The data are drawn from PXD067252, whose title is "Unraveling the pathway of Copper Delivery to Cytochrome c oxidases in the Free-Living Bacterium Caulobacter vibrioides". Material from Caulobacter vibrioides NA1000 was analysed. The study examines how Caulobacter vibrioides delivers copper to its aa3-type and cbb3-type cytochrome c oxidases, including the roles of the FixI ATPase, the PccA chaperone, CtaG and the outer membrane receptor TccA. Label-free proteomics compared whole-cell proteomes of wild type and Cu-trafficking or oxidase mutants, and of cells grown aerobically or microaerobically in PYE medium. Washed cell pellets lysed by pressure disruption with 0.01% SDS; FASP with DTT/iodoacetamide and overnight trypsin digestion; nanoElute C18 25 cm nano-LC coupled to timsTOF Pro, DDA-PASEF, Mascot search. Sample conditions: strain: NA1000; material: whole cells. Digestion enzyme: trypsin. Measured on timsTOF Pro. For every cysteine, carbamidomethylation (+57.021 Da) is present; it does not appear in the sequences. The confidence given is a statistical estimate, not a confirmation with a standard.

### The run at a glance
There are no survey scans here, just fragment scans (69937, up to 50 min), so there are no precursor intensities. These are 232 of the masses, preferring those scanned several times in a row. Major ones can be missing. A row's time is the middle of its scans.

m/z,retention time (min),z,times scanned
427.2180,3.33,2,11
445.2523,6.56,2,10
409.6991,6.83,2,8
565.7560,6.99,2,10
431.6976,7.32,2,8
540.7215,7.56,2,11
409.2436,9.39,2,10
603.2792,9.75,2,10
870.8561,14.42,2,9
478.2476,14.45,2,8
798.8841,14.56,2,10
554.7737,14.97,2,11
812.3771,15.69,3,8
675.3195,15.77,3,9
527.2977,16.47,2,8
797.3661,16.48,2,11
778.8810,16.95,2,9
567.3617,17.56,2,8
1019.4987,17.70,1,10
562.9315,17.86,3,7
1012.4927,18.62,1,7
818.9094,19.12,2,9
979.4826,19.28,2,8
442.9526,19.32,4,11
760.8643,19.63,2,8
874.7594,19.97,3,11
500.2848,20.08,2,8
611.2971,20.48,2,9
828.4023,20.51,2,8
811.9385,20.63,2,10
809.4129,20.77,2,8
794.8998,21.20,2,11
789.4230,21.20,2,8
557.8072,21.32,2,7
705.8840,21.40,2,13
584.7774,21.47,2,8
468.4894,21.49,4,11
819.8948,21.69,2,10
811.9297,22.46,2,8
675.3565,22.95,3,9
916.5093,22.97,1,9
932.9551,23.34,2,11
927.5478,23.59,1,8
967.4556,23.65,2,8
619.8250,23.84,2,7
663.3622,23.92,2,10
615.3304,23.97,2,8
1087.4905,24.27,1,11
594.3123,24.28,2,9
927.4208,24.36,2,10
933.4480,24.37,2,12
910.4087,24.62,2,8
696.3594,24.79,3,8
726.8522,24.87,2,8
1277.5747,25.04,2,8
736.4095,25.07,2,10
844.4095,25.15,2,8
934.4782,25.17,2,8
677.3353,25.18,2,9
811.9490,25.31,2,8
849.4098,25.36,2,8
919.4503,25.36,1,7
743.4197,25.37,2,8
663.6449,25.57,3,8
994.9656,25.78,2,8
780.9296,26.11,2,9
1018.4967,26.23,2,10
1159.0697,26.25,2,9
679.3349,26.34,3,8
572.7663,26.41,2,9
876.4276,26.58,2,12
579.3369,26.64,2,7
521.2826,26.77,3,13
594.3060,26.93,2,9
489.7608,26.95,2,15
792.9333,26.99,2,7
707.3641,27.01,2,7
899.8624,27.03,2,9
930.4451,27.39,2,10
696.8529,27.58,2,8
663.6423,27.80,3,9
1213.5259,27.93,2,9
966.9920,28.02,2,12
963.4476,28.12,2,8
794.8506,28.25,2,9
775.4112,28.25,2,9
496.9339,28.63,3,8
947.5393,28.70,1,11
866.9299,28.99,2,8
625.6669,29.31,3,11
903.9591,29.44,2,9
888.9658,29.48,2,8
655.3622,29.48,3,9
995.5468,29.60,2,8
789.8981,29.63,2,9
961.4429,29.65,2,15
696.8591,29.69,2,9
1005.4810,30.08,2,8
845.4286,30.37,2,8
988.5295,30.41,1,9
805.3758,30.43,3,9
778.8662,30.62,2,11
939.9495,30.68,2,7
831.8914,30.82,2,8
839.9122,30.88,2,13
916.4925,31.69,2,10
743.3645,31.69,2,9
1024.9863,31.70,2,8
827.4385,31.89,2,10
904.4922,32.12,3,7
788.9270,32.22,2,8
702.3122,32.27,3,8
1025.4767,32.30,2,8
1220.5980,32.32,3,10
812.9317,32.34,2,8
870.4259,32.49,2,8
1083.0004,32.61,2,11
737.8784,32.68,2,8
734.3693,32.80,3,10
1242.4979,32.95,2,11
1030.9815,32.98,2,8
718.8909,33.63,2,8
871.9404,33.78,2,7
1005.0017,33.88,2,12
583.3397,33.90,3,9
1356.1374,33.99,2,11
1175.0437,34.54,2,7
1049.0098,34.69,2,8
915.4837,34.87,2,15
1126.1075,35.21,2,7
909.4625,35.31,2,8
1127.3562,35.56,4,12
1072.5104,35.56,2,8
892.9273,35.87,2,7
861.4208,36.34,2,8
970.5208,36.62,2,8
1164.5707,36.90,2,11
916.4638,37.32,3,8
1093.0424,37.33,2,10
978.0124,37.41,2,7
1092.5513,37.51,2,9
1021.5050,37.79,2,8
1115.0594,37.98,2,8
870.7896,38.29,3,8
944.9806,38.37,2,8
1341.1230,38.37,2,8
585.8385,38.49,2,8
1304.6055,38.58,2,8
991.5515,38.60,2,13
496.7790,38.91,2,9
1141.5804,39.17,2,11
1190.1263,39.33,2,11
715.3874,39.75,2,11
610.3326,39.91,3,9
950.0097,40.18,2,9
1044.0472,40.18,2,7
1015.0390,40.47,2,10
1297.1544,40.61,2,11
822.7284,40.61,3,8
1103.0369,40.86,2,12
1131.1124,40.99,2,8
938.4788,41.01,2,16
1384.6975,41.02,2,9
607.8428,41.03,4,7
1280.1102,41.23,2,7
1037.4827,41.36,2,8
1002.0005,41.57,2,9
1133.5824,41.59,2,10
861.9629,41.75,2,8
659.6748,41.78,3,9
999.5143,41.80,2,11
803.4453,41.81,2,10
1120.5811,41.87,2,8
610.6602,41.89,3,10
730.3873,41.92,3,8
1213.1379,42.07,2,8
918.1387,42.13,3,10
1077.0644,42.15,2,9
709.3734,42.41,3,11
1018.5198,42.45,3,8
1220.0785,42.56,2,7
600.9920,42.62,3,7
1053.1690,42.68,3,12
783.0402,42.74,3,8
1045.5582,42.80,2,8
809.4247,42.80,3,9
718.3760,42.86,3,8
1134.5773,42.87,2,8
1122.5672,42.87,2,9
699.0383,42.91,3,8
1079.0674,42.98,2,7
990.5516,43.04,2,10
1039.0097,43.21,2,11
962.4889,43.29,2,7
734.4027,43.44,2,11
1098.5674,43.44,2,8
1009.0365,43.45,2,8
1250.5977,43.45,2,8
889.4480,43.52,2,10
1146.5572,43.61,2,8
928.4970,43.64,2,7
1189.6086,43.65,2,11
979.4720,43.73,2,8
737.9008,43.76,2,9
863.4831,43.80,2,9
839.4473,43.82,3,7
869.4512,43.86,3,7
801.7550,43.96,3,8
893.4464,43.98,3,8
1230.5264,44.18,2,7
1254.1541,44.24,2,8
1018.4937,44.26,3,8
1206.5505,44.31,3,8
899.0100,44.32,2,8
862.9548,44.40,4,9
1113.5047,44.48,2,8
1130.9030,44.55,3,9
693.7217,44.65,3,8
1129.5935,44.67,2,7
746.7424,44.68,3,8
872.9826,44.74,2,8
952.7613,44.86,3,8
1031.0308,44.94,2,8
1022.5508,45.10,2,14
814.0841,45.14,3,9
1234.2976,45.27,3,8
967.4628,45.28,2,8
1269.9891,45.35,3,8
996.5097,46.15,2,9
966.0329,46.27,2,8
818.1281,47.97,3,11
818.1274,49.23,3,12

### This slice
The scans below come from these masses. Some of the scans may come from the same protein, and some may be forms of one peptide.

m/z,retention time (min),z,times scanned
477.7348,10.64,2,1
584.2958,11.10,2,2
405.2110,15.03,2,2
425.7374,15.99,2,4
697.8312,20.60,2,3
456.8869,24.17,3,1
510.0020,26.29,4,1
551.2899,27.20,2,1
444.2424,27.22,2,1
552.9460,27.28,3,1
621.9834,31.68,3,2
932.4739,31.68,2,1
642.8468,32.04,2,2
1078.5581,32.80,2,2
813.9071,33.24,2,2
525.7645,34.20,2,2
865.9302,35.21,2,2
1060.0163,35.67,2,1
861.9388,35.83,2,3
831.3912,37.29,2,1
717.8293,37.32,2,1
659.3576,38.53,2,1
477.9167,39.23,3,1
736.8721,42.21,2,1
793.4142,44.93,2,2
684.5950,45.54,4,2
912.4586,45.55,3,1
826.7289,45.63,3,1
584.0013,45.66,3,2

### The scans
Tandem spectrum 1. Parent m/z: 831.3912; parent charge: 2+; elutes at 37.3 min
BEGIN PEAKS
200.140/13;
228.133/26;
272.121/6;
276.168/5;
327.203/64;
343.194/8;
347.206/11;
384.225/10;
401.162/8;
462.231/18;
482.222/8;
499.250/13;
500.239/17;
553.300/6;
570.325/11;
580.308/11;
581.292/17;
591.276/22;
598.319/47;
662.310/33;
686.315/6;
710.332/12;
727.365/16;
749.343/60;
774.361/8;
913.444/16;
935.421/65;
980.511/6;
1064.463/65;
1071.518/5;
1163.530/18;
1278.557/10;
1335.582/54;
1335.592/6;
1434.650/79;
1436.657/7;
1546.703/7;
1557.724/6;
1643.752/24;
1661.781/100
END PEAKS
Putative peptide: NLVGDVEWSAEDATR (prob. 99%)
From: 2-isopropylmalate synthase (leuA, B8H607)
Assigned peaks: y2 = 276.168, y3 = 347.206, y4 = 462.231, y5 = 591.276, y6 = 662.310, y7 = 749.343, y8 = 935.421, y9 = 1064.463, y10 = 1163.530, y11 = 1278.557, y12 = 1335.582, y13 = 1434.650, y14(2+) = 774.361, b2 = 228.133, b3 = 327.203, b4 = 384.225, b5 = 499.250, b6 = 598.319, b7 = 727.365, b8 = 913.444, b10 = 1071.518, b5-17 = 482.222, b6-18 = 580.308, b6-17 = 581.292, b7-17 = 710.332, a2 = 200.140, a6 = 570.325, prec = 1661.781

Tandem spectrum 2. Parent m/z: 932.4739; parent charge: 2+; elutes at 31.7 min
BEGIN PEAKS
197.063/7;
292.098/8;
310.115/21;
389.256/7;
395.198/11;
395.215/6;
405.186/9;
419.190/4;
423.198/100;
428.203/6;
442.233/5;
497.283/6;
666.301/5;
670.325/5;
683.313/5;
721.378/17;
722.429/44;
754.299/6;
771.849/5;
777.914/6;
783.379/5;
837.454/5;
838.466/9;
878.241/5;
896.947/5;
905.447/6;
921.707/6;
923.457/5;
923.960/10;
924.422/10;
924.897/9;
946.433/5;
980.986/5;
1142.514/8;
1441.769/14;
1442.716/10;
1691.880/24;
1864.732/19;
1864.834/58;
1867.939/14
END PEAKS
Putative peptide: GDHLPYGTSVDPVHITR (prob. 90%)
From: 2-isopropylmalate synthase (leuA, B8H607)
Assigned peaks: y3 = 389.256, y6 = 722.429, y7 = 837.454, y13(2+) = 721.378, y14(2+) = 777.914, y15 = 1691.880, b3 = 310.115, b4 = 423.198, b6 = 683.313, b11 = 1142.514, b3-18 = 292.098, b4-18 = 405.186, prec-18(2+) = 923.457, prec-17(2+) = 923.960, internal-PYGT = 419.190

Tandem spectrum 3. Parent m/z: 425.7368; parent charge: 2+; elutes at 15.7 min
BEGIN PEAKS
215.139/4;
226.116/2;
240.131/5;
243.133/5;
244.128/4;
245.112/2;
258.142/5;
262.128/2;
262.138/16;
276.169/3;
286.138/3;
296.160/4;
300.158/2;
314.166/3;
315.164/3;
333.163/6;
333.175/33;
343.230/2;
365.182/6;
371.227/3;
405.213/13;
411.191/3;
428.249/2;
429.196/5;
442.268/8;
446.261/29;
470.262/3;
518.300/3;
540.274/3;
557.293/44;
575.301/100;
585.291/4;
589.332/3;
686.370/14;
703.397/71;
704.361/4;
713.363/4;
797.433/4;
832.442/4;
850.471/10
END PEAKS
Putative peptide: FKELADK (prob. 99%)
From: 2-isopropylmalate synthase (leuA, B8H607)
Assigned peaks: y2 = 262.138, y3 = 333.175, y4 = 446.261, y5 = 575.301, y6 = 703.397, b2 = 276.169, b3 = 405.213, b4 = 518.300, b5 = 589.332, b6 = 704.361, y2-18 = 244.128, y2-17 = 245.112, y3-18 = 315.164, y4-18 = 428.249, y5-18 = 557.293, y6-17 = 686.370, prec = 850.471, internal-EL-28 = 215.139, internal-EL = 243.133, internal-KE = 258.142, internal-KEL = 371.227, internal-ELAD = 429.196, internal-KELA = 442.268

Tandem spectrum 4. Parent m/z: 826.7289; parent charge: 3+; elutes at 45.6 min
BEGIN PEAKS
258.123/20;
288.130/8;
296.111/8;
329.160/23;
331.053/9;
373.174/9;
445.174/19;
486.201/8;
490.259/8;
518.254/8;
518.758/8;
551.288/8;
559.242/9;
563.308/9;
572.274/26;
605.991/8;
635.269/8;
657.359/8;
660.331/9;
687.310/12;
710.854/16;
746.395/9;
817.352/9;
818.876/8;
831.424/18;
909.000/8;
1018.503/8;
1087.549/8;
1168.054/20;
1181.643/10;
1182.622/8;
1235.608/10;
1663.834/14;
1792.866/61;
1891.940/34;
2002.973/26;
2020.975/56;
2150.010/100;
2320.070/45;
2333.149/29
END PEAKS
Putative peptide: AAWEEVMLEALEATGHHQEAQK (prob. 90%)
From: Ferritin-like domain protein (CCNA_01806, A0A0H3CAC8)
Assigned peaks: y9(2+) = 518.254, y15(2+) = 831.424, y16 = 1792.866, y17 = 1891.940, y18 = 2020.975, y19 = 2150.010, b3 = 329.160, b7 = 817.352, y18-18 = 2002.973, internal-AW = 258.123, internal-WEE = 445.174, y9(2+) 13C = 518.758

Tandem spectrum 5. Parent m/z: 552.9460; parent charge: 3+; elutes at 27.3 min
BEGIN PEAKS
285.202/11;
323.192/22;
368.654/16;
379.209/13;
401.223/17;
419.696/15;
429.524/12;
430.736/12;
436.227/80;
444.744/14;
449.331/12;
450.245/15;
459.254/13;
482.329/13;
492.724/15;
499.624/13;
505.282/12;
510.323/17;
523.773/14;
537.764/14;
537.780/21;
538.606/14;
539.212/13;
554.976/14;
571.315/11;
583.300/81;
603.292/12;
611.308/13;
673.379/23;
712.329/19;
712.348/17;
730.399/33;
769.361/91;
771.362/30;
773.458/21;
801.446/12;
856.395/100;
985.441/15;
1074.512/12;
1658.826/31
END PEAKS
Putative peptide: KRPGAYGASGEFGFGR (prob. 99%)
From: Probable peptidoglycan glycosyltransferase FtsW (ftsW, B8H092)
Assigned peaks: y3 = 379.209, y4 = 436.227, y5 = 583.300, y6 = 712.348, y7 = 769.361, y8 = 856.395, y10(2+) = 492.724, b2 = 285.202, b5 = 510.323, b6 = 673.379, b7 = 730.399, b8 = 801.446, b8(2+) = 401.223, b9(2+) = 444.744, b11 = 1074.512, b11(2+) = 537.764, b12(2+) = 611.308, y8-18(2+) = 419.696

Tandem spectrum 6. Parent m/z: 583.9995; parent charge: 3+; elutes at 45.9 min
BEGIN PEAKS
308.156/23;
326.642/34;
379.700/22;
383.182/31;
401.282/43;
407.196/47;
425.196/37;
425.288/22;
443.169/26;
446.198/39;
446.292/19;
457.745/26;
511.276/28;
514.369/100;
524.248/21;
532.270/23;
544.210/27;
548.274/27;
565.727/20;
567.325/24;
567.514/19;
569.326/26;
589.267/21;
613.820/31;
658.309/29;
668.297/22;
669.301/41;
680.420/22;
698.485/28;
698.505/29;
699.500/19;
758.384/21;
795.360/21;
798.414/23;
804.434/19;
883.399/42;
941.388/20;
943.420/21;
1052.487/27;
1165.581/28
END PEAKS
Putative peptide: GDSDAHIVSGLIAILLR (prob. 90%)
From: Cysteine desulfurase subunit SufE (sufE, A0A0H3C7C1)
Assigned peaks: y3 = 401.282, y4 = 514.369, y6 = 698.485, b8 = 795.360, b11 = 1052.487, b12 = 1165.581

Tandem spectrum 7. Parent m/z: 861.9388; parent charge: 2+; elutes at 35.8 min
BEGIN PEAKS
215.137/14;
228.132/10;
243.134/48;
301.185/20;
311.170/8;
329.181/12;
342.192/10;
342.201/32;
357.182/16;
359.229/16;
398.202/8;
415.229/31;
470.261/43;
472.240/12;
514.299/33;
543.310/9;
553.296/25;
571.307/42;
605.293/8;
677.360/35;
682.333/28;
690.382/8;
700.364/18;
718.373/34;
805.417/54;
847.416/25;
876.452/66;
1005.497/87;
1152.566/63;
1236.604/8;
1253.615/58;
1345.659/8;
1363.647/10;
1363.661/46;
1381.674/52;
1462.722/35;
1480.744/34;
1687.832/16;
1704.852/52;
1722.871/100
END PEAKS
Putative peptide: LEVQTFEAQYVNGPK (prob. 99%)
From: Membrane lipoprotein (CCNA_02406, A0A0H3CAD4)
Assigned peaks: y3 = 301.185, y4 = 415.229, y5 = 514.299, y6 = 677.360, y7 = 805.417, y8 = 876.452, y9 = 1005.497, y10 = 1152.566, y11 = 1253.615, y12 = 1381.674, y13 = 1480.744, b2 = 243.134, b3 = 342.201, b4 = 470.261, b5 = 571.307, b6 = 718.373, b7 = 847.416, y4-17 = 398.202, y12-18 = 1363.661, y12-18(2+) = 682.333, y13-18 = 1462.722, b5-18 = 553.296, b6-18 = 700.364, a2 = 215.137, a5 = 543.310, a6 = 690.382, prec = 1722.871, internal-VQ = 228.132, internal-VQT-18 = 311.170, internal-VQT = 329.181

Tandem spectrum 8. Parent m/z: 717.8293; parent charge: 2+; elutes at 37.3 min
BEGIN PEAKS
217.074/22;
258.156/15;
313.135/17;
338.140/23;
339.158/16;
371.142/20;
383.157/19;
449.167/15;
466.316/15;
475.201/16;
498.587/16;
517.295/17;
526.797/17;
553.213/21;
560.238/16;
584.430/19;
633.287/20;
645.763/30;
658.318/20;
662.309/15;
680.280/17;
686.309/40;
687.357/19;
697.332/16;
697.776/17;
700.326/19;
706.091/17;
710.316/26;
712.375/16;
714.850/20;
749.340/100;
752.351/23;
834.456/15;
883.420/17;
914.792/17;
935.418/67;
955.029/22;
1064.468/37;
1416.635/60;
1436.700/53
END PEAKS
Against scan 1, the neutral mass is about 227.12 Da lighter. Shared peaks include scan 1's y6, y7, y8 and y9. Shifted by that mass: scan 1's b8 to 686.309 (b6 here).
Putative peptide: VGDVEWSAEDATR (prob. 90%)
From: 2-isopropylmalate synthase (leuA, B8H607)
Assigned peaks: y6 = 662.309, y7 = 749.340, y8 = 935.418, y9 = 1064.468, b6 = 686.309, y2-18 = 258.156, a6 = 658.318

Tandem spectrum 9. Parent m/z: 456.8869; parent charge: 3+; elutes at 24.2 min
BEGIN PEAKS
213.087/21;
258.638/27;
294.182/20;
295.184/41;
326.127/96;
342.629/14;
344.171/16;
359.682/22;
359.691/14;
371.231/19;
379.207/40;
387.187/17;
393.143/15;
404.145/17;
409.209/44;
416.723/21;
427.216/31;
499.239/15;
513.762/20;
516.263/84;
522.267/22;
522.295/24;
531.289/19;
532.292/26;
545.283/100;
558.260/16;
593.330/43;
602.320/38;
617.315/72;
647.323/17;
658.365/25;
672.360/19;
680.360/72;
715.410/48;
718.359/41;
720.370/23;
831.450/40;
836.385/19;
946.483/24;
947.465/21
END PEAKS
Putative peptide: MGHPDLTTHGFR (prob. 99%)
From: Bacteriophage P4 integrase (CCNA_00480, A0A0H3C4S6)
Assigned peaks: y3 = 379.207, y4 = 516.263, y4(2+) = 258.638, y5 = 617.315, y6 = 718.359, y6(2+) = 359.682, y7 = 831.450, y8 = 946.483, y9(2+) = 522.267, b3 = 326.127, y4-17 = 499.239, y9-17(2+) = 513.762, internal-PDLT = 427.216

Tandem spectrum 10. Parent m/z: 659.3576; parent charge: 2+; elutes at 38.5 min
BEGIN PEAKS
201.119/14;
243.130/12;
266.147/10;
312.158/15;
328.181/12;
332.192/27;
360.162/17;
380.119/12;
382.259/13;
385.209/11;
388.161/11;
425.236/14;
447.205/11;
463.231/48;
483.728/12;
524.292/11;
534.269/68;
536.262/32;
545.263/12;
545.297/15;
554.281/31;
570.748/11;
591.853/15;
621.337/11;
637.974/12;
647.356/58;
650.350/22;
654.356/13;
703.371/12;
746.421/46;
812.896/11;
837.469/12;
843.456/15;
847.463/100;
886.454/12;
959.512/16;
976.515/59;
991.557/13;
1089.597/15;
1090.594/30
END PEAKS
Putative peptide: EVLETVLAMNAK (prob. 99%)
From: Ferritin-like domain protein (CCNA_01806, A0A0H3CAC8)
Assigned peaks: y3 = 332.192, y4 = 463.231, y5 = 534.269, y6 = 647.356, y7 = 746.421, y8 = 847.463, y9 = 976.515, y10 = 1089.597, y10(2+) = 545.297, b5-18 = 554.281, b8-18 = 837.469, prec-18(2+) = 650.350, internal-AMNA = 388.161

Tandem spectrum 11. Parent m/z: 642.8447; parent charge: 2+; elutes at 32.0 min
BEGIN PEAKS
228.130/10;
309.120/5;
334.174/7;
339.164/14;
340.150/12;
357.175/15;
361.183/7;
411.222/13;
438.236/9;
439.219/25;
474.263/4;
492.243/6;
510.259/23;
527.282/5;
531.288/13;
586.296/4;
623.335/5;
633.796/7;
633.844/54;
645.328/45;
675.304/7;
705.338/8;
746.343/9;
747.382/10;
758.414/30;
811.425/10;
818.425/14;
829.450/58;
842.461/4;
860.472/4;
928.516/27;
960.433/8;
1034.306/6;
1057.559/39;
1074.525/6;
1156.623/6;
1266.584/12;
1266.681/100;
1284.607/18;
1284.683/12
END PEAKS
Putative peptide: QVEVAINGIGER (prob. 90%)
From: 2-isopropylmalate synthase (leuA, B8H607)
Assigned peaks: y3 = 361.183, y4 = 474.263, y5 = 531.288, y6 = 645.328, y7 = 758.414, y8 = 829.450, y9 = 928.516, y10 = 1057.559, y11 = 1156.623, b2 = 228.130, b3 = 357.175, b5 = 527.282, b8 = 811.425, b3-18 = 339.164, b3-17 = 340.150, b4-18 = 438.236, b4-17 = 439.219, b5-17 = 510.259, b6-17 = 623.335, prec-18(2+) = 633.844, prec = 1284.683

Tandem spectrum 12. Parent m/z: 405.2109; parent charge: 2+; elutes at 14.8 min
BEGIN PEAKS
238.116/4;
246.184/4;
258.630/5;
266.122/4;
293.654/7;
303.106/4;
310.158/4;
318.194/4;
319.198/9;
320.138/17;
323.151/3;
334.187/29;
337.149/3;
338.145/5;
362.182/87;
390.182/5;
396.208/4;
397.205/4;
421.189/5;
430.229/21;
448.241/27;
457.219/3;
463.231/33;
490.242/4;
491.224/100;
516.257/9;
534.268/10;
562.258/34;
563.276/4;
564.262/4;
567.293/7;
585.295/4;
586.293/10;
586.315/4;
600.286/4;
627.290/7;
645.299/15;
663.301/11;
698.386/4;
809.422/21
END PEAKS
Putative peptide: [Gln->pyro-Glu]-QLHEATK (prob. 99%)
From: Conserved cell surface protein (CCNA_00282, A0A0H3C471)
Assigned peaks: y3 = 319.198, y4 = 448.241, y5 = 585.295, y6 = 698.386, b3 = 362.182, b4 = 491.224, b5 = 562.258, b6 = 663.301, y4-18 = 430.229, y5-18 = 567.293, b6-18 = 645.299, b6-18(2+) = 323.151, a3 = 334.187, a4 = 463.231, a5 = 534.268, prec-18(2+) = 396.208, internal-HEA = 338.145

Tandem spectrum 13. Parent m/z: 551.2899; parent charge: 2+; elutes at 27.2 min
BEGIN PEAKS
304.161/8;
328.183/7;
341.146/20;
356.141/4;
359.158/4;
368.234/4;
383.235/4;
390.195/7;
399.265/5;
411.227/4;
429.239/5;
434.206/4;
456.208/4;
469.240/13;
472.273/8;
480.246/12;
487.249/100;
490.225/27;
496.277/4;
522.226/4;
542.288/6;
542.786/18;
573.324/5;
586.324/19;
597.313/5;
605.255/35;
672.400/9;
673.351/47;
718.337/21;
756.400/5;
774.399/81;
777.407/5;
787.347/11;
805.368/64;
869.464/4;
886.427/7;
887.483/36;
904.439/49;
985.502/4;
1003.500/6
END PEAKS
Putative peptide: DVITSVPGADK (prob. 99%)
From: 2-isopropylmalate synthase (leuA, B8H607)
Assigned peaks: y4 = 390.195, y5 = 487.249, y6 = 586.324, y7 = 673.351, y8 = 774.399, y9 = 887.483, b3 = 328.183, b4 = 429.239, y5-18 = 469.240, y8-18 = 756.400, y9-18 = 869.464, b4-18 = 411.227, b6-18 = 597.313, prec-18(2+) = 542.288, prec-17(2+) = 542.786, internal-PGAD = 341.146

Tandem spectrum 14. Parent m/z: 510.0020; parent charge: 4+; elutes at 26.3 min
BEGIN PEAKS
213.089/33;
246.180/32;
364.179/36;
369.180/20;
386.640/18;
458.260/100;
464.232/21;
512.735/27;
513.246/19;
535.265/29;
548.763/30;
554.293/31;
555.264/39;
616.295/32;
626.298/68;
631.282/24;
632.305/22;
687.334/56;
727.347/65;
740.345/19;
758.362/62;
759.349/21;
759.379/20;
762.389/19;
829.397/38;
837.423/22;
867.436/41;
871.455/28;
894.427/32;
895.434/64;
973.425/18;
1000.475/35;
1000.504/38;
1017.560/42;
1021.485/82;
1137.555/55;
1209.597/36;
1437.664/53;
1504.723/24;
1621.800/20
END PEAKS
Putative peptide: AAASDVKDAAHEIANDPDVK (prob. 99%)
From: Conserved cell surface protein (CCNA_00282, A0A0H3C471)
Assigned peaks: y2 = 246.180, y4 = 458.260, y6 = 687.334, y8 = 871.455, y9 = 1000.504, y10 = 1137.555, y15 = 1621.800, y18(3+) = 632.305, b8 = 758.362, b9 = 829.397, y14-18 = 1504.723, b8-18 = 740.345

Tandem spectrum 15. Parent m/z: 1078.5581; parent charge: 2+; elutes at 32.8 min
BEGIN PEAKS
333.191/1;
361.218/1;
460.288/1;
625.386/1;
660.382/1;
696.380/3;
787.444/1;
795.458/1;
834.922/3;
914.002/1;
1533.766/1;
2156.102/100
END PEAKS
Putative peptide: LFQVHAVTEGTDAQAQVSVR (prob. 90%)
From: 2-isopropylmalate synthase (leuA, B8H607)
Assigned peaks: y3 = 361.218, y4 = 460.288, y7 = 787.444, y16(2+) = 834.922, b6 = 696.380, b7 = 795.458, prec = 2156.102

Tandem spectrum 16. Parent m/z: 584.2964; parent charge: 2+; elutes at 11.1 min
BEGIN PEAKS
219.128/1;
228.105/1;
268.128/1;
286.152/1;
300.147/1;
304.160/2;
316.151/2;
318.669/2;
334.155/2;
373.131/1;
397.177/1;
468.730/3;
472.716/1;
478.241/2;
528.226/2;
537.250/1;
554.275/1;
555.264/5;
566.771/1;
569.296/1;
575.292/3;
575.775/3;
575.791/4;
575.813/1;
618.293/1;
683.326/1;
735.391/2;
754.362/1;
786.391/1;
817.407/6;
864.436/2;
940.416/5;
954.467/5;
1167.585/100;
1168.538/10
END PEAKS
Putative peptide: GRHPTSVEER (prob. 99%)
From: Ferritin-like domain protein (CCNA_01806, A0A0H3CAC8)
Assigned peaks: y2 = 304.160, y7 = 817.407, y8 = 954.467, b6(2+) = 318.669, b7 = 735.391, b8 = 864.436, y2-18 = 286.152, y8-18(2+) = 468.730, prec-18(2+) = 575.292, prec-17(2+) = 575.791, prec = 1167.585

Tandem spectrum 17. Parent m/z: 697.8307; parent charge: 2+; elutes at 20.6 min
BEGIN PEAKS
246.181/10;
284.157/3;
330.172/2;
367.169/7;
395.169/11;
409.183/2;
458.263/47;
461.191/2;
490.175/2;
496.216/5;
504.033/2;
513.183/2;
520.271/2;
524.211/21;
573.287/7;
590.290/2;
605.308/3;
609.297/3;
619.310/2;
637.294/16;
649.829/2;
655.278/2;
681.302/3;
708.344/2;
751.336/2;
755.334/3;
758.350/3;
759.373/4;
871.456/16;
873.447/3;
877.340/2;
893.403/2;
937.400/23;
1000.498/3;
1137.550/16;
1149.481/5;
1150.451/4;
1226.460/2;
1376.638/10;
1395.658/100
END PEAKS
Compared with scan 14, this peptide measures about 642.33 Da lighter. Shared peaks include that scan's y2, y4, y8, y9 and y10.
Putative peptide: DAAHEIANDPDVK (prob. 99%)
From: Conserved cell surface protein (CCNA_00282, A0A0H3C471)
Assigned peaks: y2 = 246.181, y4 = 458.263, y5 = 573.287, y8 = 871.456, y9 = 1000.498, y10 = 1137.550, b4 = 395.169, b5 = 524.211, b6 = 637.294, b7 = 708.344, b9 = 937.400, b11 = 1149.481, a5 = 496.216, a6 = 609.297, internal-AAHE = 409.183

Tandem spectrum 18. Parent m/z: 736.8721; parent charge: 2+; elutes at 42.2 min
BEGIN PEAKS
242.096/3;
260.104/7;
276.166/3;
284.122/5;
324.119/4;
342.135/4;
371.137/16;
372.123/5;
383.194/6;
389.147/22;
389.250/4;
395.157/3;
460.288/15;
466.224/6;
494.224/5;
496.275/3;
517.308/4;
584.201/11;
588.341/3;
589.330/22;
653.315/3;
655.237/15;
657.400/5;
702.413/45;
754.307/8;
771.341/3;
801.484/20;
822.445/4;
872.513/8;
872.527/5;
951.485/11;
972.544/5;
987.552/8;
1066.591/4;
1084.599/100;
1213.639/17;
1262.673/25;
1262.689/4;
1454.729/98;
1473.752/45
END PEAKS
Putative peptide: QMEPDAVLEAITR (prob. 99%)
From: 2-isopropylmalate synthase (leuA, B8H607)
Assigned peaks: y2 = 276.166, y3 = 389.250, y4 = 460.288, y5 = 589.330, y6 = 702.413, y7 = 801.484, y8 = 872.527, y9 = 987.552, y10 = 1084.599, y11 = 1213.639, b2 = 260.104, b3 = 389.147, b7 = 771.341, y10-18 = 1066.591, b2-18 = 242.096, b3-18 = 371.137, b3-17 = 372.123, b5-17 = 584.201, b6-17 = 655.237, b7-17 = 754.307, internal-PDA = 284.122, internal-PDAV = 383.194, internal-PDAVL = 496.275

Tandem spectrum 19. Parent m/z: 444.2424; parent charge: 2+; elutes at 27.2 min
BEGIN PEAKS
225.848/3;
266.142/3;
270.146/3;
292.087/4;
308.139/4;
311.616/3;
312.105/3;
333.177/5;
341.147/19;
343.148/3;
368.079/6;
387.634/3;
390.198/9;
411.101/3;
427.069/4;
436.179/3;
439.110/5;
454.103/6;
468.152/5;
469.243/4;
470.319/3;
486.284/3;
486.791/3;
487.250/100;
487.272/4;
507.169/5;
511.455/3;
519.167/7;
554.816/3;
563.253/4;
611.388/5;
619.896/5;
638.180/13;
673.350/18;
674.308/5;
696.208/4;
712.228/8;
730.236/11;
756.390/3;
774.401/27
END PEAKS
Against scan 13, this peptide measures about 214.10 Da lighter. Recurring here: scan 13's y4, y5, y7 and y8.
Putative peptide: ITSVPGADK (prob. 99%)
From: 2-isopropylmalate synthase (leuA, B8H607)
Assigned peaks: y3 = 333.177, y4 = 390.198, y5 = 487.250, y7 = 673.350, y8 = 774.401, y5-18 = 469.243, y8-18 = 756.390, internal-PGAD = 341.147

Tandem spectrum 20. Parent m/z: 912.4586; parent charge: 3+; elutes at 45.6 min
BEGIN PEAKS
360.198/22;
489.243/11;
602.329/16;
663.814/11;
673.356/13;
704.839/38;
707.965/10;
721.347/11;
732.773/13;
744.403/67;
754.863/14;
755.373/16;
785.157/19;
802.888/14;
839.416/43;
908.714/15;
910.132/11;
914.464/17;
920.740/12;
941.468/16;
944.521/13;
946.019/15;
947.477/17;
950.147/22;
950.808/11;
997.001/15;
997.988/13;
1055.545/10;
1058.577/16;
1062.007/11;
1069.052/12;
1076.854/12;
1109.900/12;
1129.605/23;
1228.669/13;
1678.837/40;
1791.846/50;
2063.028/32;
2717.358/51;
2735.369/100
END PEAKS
Putative peptide: AIFSAHCHNDLGLAVANSIAAIEGGAR (prob. 90%)
From: 2-isopropylmalate synthase (leuA, B8H607)
Assigned peaks: y4 = 360.198, y5 = 489.243, y6 = 602.329, y8 = 744.403, y10 = 944.521, y11 = 1058.577, y12 = 1129.605, y13 = 1228.669, b16(2+) = 839.416, b17 = 1791.846, b20 = 2063.028, prec = 2735.369

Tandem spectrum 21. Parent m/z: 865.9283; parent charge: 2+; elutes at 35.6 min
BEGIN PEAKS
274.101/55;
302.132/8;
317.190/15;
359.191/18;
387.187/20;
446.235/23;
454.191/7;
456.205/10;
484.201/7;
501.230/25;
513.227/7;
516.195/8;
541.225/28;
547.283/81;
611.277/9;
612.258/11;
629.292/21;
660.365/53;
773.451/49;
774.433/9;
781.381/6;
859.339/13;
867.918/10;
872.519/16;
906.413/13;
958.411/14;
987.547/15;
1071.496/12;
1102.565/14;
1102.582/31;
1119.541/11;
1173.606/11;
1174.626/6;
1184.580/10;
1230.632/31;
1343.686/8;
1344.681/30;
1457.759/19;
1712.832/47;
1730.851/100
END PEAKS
Putative peptide: SGEINGADDVLITEAAR (prob. 99%)
From: Ferritin-like domain protein (CCNA_01806, A0A0H3CAC8)
Assigned peaks: y3 = 317.190, y4 = 446.235, y5 = 547.283, y6 = 660.365, y7 = 773.451, y8 = 872.519, y9 = 987.547, y10 = 1102.582, y11 = 1173.606, y12 = 1230.632, y13 = 1344.681, y14 = 1457.759, b3 = 274.101, b4 = 387.187, b5 = 501.230, b7 = 629.292, b9 = 859.339, b10 = 958.411, b11 = 1071.496, b12 = 1184.580, b5-17 = 484.201, b6-17 = 541.225, b7-18 = 611.277, b7-17 = 612.258, a4 = 359.191, prec = 1730.851

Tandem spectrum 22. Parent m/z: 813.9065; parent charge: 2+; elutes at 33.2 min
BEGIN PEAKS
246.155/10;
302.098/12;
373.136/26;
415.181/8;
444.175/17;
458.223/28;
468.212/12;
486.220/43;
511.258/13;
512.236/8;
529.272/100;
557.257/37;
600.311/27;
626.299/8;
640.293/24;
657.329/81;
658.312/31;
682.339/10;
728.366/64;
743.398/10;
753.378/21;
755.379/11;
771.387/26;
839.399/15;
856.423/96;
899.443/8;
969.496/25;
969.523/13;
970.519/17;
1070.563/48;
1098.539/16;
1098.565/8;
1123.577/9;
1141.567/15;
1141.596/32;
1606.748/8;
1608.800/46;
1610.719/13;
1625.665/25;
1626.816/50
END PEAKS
Putative peptide: GEDALATLQAGAPGEAR (prob. 99%)
From: Ferritin-like domain protein (CCNA_01806, A0A0H3CAC8)
Assigned peaks: y2 = 246.155, y5 = 529.272, y6 = 600.311, y7 = 657.329, y8 = 728.366, y9 = 856.423, y10 = 969.523, y11 = 1070.563, y12 = 1141.596, b3 = 302.098, b4 = 373.136, b5 = 486.220, b6 = 557.257, b7 = 658.312, b8 = 771.387, b9 = 899.443, b12 = 1098.539, y5-18 = 511.258, y9-17 = 839.399, y12-18 = 1123.577, b5-18 = 468.212, b7-18 = 640.293, b8-18 = 753.378, a5 = 458.223, a8 = 743.398, prec = 1626.816

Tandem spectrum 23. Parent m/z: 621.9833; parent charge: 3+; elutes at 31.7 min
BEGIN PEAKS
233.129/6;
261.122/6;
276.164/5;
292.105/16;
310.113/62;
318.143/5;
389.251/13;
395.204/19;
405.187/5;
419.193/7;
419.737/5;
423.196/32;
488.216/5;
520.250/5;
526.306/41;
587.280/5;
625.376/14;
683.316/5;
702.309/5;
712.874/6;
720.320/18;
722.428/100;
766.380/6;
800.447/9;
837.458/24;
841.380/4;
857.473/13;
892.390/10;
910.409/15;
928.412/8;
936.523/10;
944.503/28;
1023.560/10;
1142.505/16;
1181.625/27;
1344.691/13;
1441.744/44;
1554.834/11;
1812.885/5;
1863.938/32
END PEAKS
Same neutral mass as scan 2, in a different charge state and at about the same time. Shared peaks include scan 2's b3, b4, b6, b11, y3, y6 and y7.
Putative peptide: GDHLPYGTSVDPVHITR (prob. 99%)
From: 2-isopropylmalate synthase (leuA, B8H607)
Assigned peaks: y2 = 276.164, y3 = 389.251, y4 = 526.306, y5 = 625.376, y6 = 722.428, y7 = 837.458, y8 = 936.523, y9 = 1023.560, y11 = 1181.625, y12 = 1344.691, y13 = 1441.744, y14 = 1554.834, b3 = 310.113, b4 = 423.196, b5 = 520.250, b6 = 683.316, b8 = 841.380, b9 = 928.412, b11 = 1142.505, y13-17(2+) = 712.874, b3-18 = 292.105, b4-18 = 405.187, b9-18 = 910.409, a4 = 395.204, prec = 1863.938, internal-PY-28 = 233.129, internal-PY = 261.122, internal-PYG = 318.143, internal-PYGT = 419.193

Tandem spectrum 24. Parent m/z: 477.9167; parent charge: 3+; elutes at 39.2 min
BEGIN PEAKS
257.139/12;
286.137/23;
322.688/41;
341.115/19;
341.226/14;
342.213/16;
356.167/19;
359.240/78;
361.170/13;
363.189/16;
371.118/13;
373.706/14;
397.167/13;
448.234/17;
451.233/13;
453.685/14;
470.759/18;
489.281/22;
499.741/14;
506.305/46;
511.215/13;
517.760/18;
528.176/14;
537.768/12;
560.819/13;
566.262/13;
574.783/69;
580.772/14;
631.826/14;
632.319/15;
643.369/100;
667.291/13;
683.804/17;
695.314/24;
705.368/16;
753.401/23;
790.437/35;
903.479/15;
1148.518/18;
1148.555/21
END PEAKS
Putative peptide: IGIDDQFHFALR (prob. 90%)
From: Probable peptidoglycan glycosyltransferase FtsW (ftsW, B8H092)
Assigned peaks: y3 = 359.240, y4 = 506.305, y5 = 643.369, y6 = 790.437, y9 = 1148.555, y9(2+) = 574.783, y3-17 = 342.213, y4-17 = 489.281, y7-17(2+) = 451.233, y9-17(2+) = 566.262

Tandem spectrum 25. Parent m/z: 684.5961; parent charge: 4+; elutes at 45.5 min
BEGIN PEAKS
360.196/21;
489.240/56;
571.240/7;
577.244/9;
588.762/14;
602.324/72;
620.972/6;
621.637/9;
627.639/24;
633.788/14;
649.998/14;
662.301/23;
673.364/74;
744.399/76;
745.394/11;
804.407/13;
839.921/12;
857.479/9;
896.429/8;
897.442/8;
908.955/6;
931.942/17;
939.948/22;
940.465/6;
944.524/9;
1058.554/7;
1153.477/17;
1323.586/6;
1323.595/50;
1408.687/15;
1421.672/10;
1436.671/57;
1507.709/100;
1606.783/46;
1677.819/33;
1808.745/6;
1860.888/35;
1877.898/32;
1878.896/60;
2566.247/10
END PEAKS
Same neutral mass as scan 20, in a different charge state and at about the same time. Shared peaks include that scan's y4, y5, y6, y8, y10 and y11.
Putative peptide: AIFSAHCHNDLGLAVANSIAAIEGGAR (prob. 99%)
From: 2-isopropylmalate synthase (leuA, B8H607)
Assigned peaks: y4 = 360.196, y5 = 489.240, y6 = 602.324, y7 = 673.364, y8 = 744.399, y9 = 857.479, y10 = 944.524, y11 = 1058.554, b10 = 1153.477, b10(2+) = 577.244, b11(2+) = 633.788, b12 = 1323.586, b12(2+) = 662.301, b13 = 1436.671, b14 = 1507.709, b15 = 1606.783, b16 = 1677.819, b17(2+) = 896.429, b18 = 1878.896, b18(2+) = 939.948, b18-18 = 1860.888

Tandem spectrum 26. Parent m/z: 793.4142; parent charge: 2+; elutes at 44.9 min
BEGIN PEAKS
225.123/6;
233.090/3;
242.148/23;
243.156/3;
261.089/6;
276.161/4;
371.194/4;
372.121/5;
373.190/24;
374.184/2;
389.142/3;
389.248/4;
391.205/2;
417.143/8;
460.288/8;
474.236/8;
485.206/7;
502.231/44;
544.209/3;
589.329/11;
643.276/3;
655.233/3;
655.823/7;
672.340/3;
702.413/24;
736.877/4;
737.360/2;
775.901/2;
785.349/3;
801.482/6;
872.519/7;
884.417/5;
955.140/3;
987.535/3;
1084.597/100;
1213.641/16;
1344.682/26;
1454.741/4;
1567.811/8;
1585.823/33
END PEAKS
Relative to scan 18, this peptide measures about 113.08 Da heavier. Recurring here: that scan's y3, y4, y5, y6, y7, y8, y10 and y11. Moved by the same mass: that scan's b2 to 373.190 (b3 here), b3 to 502.231 (b4 here), b7 to 884.417 (b8 here).
Putative peptide: LQMEPDAVLEAITR (prob. 99%)
From: 2-isopropylmalate synthase (leuA, B8H607)
Assigned peaks: y3 = 389.248, y4 = 460.288, y5 = 589.329, y6 = 702.413, y7 = 801.482, y8 = 872.519, y10 = 1084.597, y11 = 1213.641, y12 = 1344.682, y13(2+) = 736.877, b2 = 242.148, b3 = 373.190, b4 = 502.231, b7 = 785.349, b8 = 884.417, y13-18 = 1454.741, b2-17 = 225.123, b4-17 = 485.206, a4 = 474.236, prec = 1585.823, internal-ME = 261.089

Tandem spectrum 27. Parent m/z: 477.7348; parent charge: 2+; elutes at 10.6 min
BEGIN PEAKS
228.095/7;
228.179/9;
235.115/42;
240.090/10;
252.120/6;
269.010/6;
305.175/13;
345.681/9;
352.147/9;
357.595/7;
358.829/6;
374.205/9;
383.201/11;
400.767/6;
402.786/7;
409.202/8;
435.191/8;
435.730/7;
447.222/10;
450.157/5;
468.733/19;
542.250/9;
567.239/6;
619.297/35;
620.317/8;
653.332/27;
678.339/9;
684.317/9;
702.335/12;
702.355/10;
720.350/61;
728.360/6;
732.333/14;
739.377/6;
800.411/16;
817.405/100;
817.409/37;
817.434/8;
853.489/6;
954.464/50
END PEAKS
Putative peptide: HPTSVEER (prob. 90%)
From: Ferritin-like domain protein (CCNA_01806, A0A0H3CAC8)
Assigned peaks: y5 = 619.297, y6 = 720.350, y7 = 817.405, y7(2+) = 409.202, b2 = 235.115, y6-18 = 702.335, prec-18(2+) = 468.733

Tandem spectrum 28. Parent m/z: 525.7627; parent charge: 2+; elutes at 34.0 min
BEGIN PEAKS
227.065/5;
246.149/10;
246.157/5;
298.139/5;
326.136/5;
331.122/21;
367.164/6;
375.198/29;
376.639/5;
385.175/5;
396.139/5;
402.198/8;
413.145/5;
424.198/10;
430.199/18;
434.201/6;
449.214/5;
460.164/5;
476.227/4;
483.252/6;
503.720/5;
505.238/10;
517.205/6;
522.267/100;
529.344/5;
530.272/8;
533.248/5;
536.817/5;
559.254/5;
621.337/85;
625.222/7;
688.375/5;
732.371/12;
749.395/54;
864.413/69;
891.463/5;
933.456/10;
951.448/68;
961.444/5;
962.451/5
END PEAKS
Putative peptide: VSDQVFEAR (prob. 99%)
From: Membrane lipoprotein (CCNA_02406, A0A0H3CAD4)
Assigned peaks: y2 = 246.157, y3 = 375.198, y4 = 522.267, y5 = 621.337, y6 = 749.395, y7 = 864.413, y8 = 951.448, y8(2+) = 476.227, b4 = 430.199, y4-17 = 505.238, y6-17 = 732.371, y7-17(2+) = 424.198, y8-18 = 933.456, a4 = 402.198, internal-SDQ = 331.122

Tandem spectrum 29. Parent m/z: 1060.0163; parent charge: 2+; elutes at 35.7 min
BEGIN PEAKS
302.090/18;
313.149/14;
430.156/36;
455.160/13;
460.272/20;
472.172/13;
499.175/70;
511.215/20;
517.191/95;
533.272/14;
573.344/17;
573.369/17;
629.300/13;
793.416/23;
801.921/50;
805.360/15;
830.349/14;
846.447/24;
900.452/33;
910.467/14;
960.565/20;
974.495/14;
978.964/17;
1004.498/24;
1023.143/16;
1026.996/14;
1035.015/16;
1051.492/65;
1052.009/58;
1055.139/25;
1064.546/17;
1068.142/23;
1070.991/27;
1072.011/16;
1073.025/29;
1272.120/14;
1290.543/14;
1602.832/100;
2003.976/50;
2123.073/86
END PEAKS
Putative peptide: DGEQSPGASMSLEEKLELAK (prob. 90%)
From: 2-isopropylmalate synthase (leuA, B8H607)
Assigned peaks: y4 = 460.272, y5 = 573.369, y15 = 1602.832, y15(2+) = 801.921, y19 = 2003.976, b4 = 430.156, b5 = 517.191, y15-17(2+) = 793.416, y17-18(2+) = 900.452, b5-18 = 499.175, prec-17(2+) = 1051.492, internal-QSP = 313.149

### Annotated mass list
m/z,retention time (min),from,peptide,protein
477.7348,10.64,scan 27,HPTSVEER,Ferritin-like domain protein (A0A0H3CAC8)
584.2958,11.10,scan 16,GRHPTSVEER,Ferritin-like domain protein (A0A0H3CAC8)
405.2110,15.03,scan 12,[Gln->pyro-Glu]-QLHEATK,Conserved cell surface protein (A0A0H3C471)
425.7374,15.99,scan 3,FKELADK,leuA
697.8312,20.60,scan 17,DAAHEIANDPDVK,Conserved cell surface protein (A0A0H3C471)
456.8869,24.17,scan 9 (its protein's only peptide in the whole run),MGHPDLTTHGFR,Bacteriophage P4 integrase (A0A0H3C4S6) (rests on one peptide)
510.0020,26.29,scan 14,AAASDVKDAAHEIANDPDVK,Conserved cell surface protein (A0A0H3C471)
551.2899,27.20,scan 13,DVITSVPGADK,leuA
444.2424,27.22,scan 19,ITSVPGADK,leuA
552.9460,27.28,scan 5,KRPGAYGASGEFGFGR,ftsW
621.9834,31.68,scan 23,GDHLPYGTSVDPVHITR,leuA
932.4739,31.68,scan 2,GDHLPYGTSVDPVHITR,leuA
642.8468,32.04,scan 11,QVEVAINGIGER,leuA
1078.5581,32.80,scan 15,LFQVHAVTEGTDAQAQVSVR,leuA
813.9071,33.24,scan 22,GEDALATLQAGAPGEAR,Ferritin-like domain protein (A0A0H3CAC8)
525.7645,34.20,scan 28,VSDQVFEAR,Membrane lipoprotein (A0A0H3CAD4)
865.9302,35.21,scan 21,SGEINGADDVLITEAAR,Ferritin-like domain protein (A0A0H3CAC8)
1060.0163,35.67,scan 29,DGEQSPGASMSLEEKLELAK,leuA
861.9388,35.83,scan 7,LEVQTFEAQYVNGPK,Membrane lipoprotein (A0A0H3CAD4)
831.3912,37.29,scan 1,NLVGDVEWSAEDATR,leuA
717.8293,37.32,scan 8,VGDVEWSAEDATR,leuA
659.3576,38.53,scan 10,EVLETVLAMNAK,Ferritin-like domain protein (A0A0H3CAC8)
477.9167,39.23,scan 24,IGIDDQFHFALR,ftsW
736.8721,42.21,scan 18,QMEPDAVLEAITR,leuA
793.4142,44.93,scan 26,LQMEPDAVLEAITR,leuA
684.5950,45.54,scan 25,AIFSAHCHNDLGLAVANSIAAIEGGAR,leuA
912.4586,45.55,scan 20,AIFSAHCHNDLGLAVANSIAAIEGGAR,leuA
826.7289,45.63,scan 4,AAWEEVMLEALEATGHHQEAQK,Ferritin-like domain protein (A0A0H3CAC8)
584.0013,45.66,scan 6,GDSDAHIVSGLIAILLR,sufE

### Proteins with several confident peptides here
- Scans 1, 2, 3, 8, 11, 13, 15, 18, 19, 20, 23, 25, 26 and 29: 12 peptides of 2-isopropylmalate synthase (leuA, B8H607). These scans cover residues 24-43, 121-134, 141-155, 196-245, 262-278, 370-376 and 456-475 of its 524 residues.
- Scans 4, 10, 16, 21, 22 and 27: 6 peptides of Ferritin-like domain protein (CCNA_01806, A0A0H3CAC8). These scans cover residues 201-212, 269-317 and 385-401 of its 485 residues.
- Scans 5 and 24: 2 peptides of Probable peptidoglycan glycosyltransferase FtsW (ftsW, B8H092). These scans cover residues 54-65 and 372-387 of its 390 residues.
- Scans 7 and 28: 2 peptides of Membrane lipoprotein (CCNA_02406, A0A0H3CAD4). These scans cover residues 133-147 and 169-177 of its 216 residues.
- Scans 12, 14 and 17: 3 peptides of Conserved cell surface protein (CCNA_00282, A0A0H3C471). These scans cover residues 36-55 and 104-110 of its 110 residues.